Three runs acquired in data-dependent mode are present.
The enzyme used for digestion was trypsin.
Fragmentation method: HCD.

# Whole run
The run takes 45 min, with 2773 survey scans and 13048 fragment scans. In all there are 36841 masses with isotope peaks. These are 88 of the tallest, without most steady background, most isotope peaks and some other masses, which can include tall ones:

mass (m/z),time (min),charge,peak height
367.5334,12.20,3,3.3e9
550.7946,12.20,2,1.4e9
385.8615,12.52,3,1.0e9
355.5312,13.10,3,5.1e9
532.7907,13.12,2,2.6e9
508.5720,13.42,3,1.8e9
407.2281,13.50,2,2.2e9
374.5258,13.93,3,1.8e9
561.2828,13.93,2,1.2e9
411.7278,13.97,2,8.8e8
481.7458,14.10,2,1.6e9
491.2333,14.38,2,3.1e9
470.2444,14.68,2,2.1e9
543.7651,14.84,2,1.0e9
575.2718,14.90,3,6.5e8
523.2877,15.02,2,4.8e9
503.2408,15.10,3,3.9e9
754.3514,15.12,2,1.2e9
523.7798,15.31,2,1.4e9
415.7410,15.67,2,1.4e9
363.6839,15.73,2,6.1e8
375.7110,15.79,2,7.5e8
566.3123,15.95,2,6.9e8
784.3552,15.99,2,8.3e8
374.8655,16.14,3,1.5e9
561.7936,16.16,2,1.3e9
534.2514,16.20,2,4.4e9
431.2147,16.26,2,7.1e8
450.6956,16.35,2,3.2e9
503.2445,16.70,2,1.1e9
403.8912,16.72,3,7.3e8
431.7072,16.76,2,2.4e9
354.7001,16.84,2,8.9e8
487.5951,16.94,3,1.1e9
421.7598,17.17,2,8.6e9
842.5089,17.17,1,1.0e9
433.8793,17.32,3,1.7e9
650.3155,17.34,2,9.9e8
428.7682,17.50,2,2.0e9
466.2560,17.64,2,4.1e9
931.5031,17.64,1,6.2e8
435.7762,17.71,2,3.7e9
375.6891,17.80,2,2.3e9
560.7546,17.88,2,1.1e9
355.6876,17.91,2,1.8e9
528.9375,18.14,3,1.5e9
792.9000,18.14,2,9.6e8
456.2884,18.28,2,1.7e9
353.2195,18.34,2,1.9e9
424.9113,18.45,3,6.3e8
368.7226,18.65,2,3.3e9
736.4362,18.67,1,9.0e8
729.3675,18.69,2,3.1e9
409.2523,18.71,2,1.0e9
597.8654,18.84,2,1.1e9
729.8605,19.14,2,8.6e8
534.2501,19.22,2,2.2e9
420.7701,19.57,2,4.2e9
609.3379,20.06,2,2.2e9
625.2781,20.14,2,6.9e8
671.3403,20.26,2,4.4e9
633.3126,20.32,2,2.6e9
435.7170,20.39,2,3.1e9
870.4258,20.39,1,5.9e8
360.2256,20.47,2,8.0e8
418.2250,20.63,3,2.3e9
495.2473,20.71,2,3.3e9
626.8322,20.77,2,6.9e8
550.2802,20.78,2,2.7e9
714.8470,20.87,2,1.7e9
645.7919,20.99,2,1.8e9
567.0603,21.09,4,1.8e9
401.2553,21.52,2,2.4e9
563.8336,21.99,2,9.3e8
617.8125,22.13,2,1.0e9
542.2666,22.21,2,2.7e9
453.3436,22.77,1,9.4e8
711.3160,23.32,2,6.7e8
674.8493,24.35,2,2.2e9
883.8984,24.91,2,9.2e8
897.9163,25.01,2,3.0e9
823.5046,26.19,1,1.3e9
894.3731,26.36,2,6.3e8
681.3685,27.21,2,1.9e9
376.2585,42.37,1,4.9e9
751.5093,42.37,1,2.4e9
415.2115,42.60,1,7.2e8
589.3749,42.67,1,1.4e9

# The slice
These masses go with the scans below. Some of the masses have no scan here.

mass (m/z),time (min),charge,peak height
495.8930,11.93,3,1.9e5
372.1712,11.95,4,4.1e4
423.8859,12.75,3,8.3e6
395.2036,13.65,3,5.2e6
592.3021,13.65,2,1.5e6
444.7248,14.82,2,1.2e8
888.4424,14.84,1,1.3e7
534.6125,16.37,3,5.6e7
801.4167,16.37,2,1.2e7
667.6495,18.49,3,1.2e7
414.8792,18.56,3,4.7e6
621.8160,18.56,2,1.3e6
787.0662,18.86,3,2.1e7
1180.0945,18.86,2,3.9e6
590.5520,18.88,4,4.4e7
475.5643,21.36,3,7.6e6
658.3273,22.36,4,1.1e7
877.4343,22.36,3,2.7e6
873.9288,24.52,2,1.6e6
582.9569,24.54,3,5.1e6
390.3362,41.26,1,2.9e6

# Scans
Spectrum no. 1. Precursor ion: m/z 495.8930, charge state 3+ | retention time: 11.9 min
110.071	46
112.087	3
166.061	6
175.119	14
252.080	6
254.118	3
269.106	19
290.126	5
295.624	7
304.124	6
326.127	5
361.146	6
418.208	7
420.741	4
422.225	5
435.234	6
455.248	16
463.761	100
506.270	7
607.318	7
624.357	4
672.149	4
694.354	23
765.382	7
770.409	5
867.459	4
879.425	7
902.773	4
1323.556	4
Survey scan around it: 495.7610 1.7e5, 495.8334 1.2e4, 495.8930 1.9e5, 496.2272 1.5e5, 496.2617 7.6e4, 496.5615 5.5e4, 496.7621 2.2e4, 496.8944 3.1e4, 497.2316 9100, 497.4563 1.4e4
Peak labels:
- y1, 175.119
- y3, 435.234
- y4, 506.270
- y5, 607.318
- y6, 694.354
- y7, 765.382
- y8, 879.425
- b2, 269.106
- b3, 326.127
- b6²⁺, 304.124
- b7²⁺, 361.146
- y3-NH3, 418.208
- H immonium, 110.071
- R-NH3 immonium, 112.087
Best match: MHGGSHNASTAPYR
Probability correct: 0.99
Other contenders: none in contention

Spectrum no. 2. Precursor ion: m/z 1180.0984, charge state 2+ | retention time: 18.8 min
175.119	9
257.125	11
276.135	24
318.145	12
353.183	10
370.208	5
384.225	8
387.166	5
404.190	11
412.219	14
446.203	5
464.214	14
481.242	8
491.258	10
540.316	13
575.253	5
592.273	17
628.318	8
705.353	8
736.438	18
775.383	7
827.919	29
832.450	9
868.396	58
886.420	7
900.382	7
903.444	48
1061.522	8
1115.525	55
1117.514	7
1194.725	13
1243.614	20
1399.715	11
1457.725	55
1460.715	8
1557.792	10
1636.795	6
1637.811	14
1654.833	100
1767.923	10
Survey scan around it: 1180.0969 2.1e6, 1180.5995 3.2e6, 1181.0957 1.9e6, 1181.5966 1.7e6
Peak labels:
- y1, 175.119
- y4, 491.258
- y5, 628.318
- y6, 775.383
- y7, 903.444
- y9, 1115.525
- y10, 1243.614
- y12, 1399.715
- y14, 1557.792
- y15, 1654.833
- y15²⁺, 827.919
- y16, 1767.923
- b4, 464.214
- b5, 592.273
- b6, 705.353
- y7-NH3, 886.420
- y15-NH3, 1637.811
- b3-H2O, 318.145
- b4-H2O, 446.203
- internal-QQ, 257.125
- internal-FQ, 276.135
- internal-QQL, 370.208
- internal-FQQ, 404.190
- internal-PGTGV, 412.219
- internal-PGTGVK, 540.316
Best match: STFQQLPGTGVKPDQFHSQTR
Probability correct: 0.99
Other contenders: none in contention

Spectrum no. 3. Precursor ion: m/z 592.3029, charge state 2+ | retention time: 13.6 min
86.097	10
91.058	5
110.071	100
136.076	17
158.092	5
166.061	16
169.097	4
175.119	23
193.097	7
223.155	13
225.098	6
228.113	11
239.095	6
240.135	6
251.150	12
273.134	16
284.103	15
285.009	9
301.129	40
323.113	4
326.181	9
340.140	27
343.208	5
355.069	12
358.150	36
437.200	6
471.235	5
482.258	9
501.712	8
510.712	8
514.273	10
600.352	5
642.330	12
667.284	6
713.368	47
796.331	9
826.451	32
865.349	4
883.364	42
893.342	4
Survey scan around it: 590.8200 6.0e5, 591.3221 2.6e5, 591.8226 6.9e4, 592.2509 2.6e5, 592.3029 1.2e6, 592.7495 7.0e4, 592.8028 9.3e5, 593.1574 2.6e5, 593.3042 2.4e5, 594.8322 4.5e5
Peak labels:
- y1, 175.119
- y3, 343.208
- y5, 514.273
- y6, 642.330
- y7, 713.368
- y8, 826.451
- y9²⁺, 482.258
- b3, 358.150
- b4, 471.235
- y1-NH3, 158.092
- y3-NH3, 326.181
- b3-H2O, 340.140
- a2, 193.097
- internal-PA, 169.097
- internal-HL-CO, 223.155
- internal-HL, 251.150
- internal-YH-CO, 273.134
- internal-YH, 301.129
- L/I immonium, 86.097
- H immonium, 110.071
- Y immonium, 136.076
Best match: GYHLAQGNPAR
Probability correct: 0.99
Other contenders: none in contention

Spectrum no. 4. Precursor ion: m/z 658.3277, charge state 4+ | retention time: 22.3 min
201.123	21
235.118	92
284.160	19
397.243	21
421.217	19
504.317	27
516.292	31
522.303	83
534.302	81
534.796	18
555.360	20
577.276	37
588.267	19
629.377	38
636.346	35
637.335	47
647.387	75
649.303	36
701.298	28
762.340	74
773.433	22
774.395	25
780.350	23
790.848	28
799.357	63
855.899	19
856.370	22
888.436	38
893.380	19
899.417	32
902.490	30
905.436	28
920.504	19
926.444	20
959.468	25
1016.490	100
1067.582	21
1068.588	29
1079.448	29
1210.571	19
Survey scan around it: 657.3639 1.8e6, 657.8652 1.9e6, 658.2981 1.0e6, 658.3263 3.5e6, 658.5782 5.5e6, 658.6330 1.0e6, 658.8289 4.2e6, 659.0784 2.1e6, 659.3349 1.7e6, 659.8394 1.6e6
Peak labels:
- y4, 522.303
- y5, 637.335
- y6, 774.395
- y7, 888.436
- y8, 959.468
- y9, 1016.490
- y10²⁺, 577.276
- y11, 1210.571
- y12²⁺, 649.303
- y15²⁺, 799.357
- y16²⁺, 855.899
- y17²⁺, 899.417
- b2, 235.118
- b4, 421.217
- b5, 534.302
- b6, 647.387
- b8, 920.504
- y14-NH3²⁺, 762.340
- y15-NH3²⁺, 790.848
- b5-H2O, 516.292
- b6-H2O, 629.377
- b8-H2O, 902.490
- internal-SL, 201.123
- internal-PSV, 284.160
- internal-PSVI, 397.243
Best match: HPSVIIWSLGNESGHGANHDALYR
Probability correct: 0.99
Other contenders: none in contention

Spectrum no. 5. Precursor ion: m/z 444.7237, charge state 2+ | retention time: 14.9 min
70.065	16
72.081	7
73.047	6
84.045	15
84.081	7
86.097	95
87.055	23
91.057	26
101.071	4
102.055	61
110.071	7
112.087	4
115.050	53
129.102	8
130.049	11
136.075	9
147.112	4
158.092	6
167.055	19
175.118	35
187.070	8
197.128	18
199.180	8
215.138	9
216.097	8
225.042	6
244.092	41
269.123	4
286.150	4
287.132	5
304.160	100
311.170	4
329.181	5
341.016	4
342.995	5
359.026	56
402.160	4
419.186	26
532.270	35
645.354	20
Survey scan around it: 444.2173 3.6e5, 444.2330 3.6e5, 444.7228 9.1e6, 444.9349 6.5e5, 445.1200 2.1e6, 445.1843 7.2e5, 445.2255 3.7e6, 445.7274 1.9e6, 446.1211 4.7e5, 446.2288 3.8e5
Peak labels:
- y1, 175.118
- y2, 304.160
- y3, 419.186
- y4, 532.270
- y5, 645.354
- b2, 115.050
- b3, 244.092
- y1-NH3, 158.092
- y2-H2O, 286.150
- y2-NH3, 287.132
- y3-NH3, 402.160
- a2, 87.055
- a3, 216.097
- internal-GE, 187.070
- E-H2O immonium, 84.045
- L/I immonium, 86.097
- E immonium, 102.055
- R-NH3 immonium, 112.087
Best match: GGEIIDER
Probability correct: 0.99
Other contenders: none in contention

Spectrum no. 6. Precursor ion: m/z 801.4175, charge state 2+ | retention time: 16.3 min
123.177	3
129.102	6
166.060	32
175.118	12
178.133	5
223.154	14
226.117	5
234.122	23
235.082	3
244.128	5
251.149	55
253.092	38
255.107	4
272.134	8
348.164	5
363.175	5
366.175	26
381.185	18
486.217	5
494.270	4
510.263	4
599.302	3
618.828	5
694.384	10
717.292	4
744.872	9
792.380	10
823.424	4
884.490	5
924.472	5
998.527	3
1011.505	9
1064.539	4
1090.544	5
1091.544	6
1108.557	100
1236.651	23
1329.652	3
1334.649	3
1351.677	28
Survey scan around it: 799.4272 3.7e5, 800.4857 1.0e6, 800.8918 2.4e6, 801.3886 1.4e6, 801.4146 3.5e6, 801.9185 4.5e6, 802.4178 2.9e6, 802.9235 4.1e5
Peak labels:
- y1, 175.118
- y4, 510.263
- y6, 694.384
- y7, 823.424
- y8, 924.472
- y9, 1011.505
- y10, 1108.557
- y11, 1236.651
- y11²⁺, 618.828
- y12, 1351.677
- y13²⁺, 744.872
- b2, 251.149
- b3, 366.175
- b4, 494.270
- y10-H2O, 1090.544
- y12-NH3, 1334.649
- b3-H2O, 348.164
- a2, 223.154
- internal-DK, 244.128
- internal-HD, 253.092
- internal-HDK, 381.185
- internal-PSTEA, 486.217
- internal-PSTEAI, 599.302
- y10-H2O isotope, 1091.544
Best match: IHDKPSTEAITSFR
Probability correct: 0.99
Other contenders: none in contention

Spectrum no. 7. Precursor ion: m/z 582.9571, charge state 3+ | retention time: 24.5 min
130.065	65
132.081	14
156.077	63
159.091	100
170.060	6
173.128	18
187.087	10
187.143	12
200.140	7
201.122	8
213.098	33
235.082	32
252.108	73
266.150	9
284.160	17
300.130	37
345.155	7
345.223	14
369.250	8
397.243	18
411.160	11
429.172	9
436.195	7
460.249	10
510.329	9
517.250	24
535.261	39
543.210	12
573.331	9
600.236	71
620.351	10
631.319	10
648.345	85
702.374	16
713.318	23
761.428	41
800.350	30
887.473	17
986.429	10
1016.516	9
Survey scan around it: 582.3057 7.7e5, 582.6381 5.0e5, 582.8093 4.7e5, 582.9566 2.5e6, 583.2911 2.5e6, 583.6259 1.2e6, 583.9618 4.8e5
Peak labels:
- y1, 156.077
- y2, 213.098
- y3, 300.130
- y4, 429.172
- y5, 543.210
- y6, 600.236
- y7, 713.318
- y8, 800.350
- y9, 986.429
- b2, 252.108
- b4, 436.195
- b5, 535.261
- b6, 648.345
- b7, 761.428
- y4-H2O, 411.160
- b2-NH3, 235.082
- b5-H2O, 517.250
- b6-NH3, 631.319
- a6, 620.351
- internal-SL-CO, 173.128
- internal-SL, 201.122
- internal-PSV-H2O, 266.150
- internal-PSV, 284.160
- internal-PSVI, 397.243
- internal-PSVII, 510.329
- W immonium, 159.091
Best match: NHPSVIIWSLGNESGH
Probability correct: 0.99
Other contenders: none in contention

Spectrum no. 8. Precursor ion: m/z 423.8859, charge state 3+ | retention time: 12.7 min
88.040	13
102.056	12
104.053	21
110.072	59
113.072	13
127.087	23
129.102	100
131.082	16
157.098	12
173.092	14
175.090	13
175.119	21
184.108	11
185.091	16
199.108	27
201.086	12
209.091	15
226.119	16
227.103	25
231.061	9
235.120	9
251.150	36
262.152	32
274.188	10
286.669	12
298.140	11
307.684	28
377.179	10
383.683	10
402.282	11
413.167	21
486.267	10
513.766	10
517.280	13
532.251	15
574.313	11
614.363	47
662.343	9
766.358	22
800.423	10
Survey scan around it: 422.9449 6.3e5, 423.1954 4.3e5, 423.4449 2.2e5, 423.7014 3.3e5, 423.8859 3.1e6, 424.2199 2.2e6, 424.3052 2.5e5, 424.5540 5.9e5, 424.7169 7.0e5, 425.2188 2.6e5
Peak labels:
- y3, 402.282
- y5, 614.363
- y5²⁺, 307.684
- y7, 800.423
- y9²⁺, 513.766
- b7²⁺, 377.179
- y1-H2O, 129.102
- b2-H2O, 226.119
- b2-NH3, 227.103
- a1, 88.040
- internal-PEA, 298.140
- internal-PEAD, 413.167
- E immonium, 102.056
Best match: DKPEADPDRVK
Probability correct: 0.99
Other contenders: none in contention

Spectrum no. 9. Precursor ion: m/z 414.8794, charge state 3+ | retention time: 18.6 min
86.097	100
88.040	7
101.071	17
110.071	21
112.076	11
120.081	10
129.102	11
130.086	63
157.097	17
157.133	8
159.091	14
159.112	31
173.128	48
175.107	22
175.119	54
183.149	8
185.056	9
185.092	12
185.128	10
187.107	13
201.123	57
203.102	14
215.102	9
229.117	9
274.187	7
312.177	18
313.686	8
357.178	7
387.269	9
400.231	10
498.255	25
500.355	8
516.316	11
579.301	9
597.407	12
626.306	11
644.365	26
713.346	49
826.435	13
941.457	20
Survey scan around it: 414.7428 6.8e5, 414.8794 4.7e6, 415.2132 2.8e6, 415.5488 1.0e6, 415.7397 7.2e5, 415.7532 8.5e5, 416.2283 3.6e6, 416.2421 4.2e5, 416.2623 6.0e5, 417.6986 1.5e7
Peak labels:
- y1, 175.119
- y2, 312.177
- y3, 498.255
- y5, 713.346
- y5²⁺, 357.178
- y6, 826.435
- y7, 941.457
- b2, 203.102
- b2-H2O, 185.092
- a2, 175.107
- internal-TV-CO, 173.128
- internal-VD-CO, 187.107
- internal-TV, 201.123
- internal-VD, 215.102
- internal-DI, 229.117
- L/I immonium, 86.097
- D immonium, 88.040
- Q immonium, 101.071
- H immonium, 110.071
- W immonium, 159.091
Best match: TTVDISQWHR
Probability correct: 0.99
Other contenders: none in contention

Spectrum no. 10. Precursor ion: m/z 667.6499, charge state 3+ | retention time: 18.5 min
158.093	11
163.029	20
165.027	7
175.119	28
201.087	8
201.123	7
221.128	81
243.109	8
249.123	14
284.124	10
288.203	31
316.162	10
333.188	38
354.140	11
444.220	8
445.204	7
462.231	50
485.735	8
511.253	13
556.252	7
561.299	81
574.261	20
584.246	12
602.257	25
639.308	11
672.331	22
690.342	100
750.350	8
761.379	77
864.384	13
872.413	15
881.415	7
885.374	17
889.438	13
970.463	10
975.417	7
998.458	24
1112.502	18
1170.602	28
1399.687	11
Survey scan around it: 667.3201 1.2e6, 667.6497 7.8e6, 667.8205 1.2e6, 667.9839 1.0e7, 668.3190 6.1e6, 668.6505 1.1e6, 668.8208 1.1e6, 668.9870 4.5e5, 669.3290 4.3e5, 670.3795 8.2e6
Peak labels:
- y1, 175.119
- y3, 333.188
- y4, 462.231
- y5, 561.299
- y6, 690.342
- y7, 761.379
- y8, 889.438
- y13, 1399.687
- b2, 249.123
- b5, 602.257
- b8, 885.374
- b9, 998.458
- b10, 1112.502
- y1-NH3, 158.093
- y3-NH3, 316.162
- y4-H2O, 444.220
- y4-NH3, 445.204
- y6-H2O, 672.331
- y8-NH3, 872.413
- b5-H2O, 584.246
- a2, 221.128
- a5, 574.261
- a9, 970.463
- internal-AE, 201.087
- internal-NQ, 243.109
- internal-PEG, 284.124
- internal-DTH, 354.140
- internal-PEGLN, 511.253
- internal-PEGLNQ, 639.308
Best match: TFDTHPEGLNQAEVESAR
Probability correct: 0.99
Other contenders: none in contention

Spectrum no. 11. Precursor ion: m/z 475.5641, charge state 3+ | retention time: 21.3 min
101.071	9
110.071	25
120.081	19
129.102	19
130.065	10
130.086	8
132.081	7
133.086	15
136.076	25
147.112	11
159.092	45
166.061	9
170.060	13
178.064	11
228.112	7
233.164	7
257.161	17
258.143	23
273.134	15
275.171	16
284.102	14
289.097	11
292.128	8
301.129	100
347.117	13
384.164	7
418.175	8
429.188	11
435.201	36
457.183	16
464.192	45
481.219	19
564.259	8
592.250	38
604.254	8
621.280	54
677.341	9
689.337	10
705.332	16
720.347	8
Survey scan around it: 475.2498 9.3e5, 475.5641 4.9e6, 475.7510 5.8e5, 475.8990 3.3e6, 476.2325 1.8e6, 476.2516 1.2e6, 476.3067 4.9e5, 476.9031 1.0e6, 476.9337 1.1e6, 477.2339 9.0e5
Peak labels: no ion series assigned
Best match: no confident match

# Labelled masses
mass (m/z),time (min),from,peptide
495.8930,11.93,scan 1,MHGGSHNASTAPYR
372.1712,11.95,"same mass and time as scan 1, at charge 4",MHGGSHNASTAPYR
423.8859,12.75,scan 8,DKPEADPDRVK
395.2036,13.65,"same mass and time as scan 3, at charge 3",GYHLAQGNPAR
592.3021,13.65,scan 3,GYHLAQGNPAR
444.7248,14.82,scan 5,GGEIIDER
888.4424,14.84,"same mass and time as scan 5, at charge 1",GGEIIDER
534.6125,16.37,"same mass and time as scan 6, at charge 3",IHDKPSTEAITSFR
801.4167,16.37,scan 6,IHDKPSTEAITSFR
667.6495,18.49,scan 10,TFDTHPEGLNQAEVESAR
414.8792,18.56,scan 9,TTVDISQWHR
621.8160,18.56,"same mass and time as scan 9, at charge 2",TTVDISQWHR
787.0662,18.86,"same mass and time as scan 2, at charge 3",STFQQLPGTGVKPDQFHSQTR
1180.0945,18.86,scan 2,STFQQLPGTGVKPDQFHSQTR
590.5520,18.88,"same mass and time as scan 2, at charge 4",STFQQLPGTGVKPDQFHSQTR
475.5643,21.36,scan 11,unassigned
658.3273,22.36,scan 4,HPSVIIWSLGNESGHGANHDALYR
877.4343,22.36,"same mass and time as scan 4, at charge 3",HPSVIIWSLGNESGHGANHDALYR
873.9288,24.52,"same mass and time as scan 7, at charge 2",NHPSVIIWSLGNESGH
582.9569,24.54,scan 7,NHPSVIIWSLGNESGH
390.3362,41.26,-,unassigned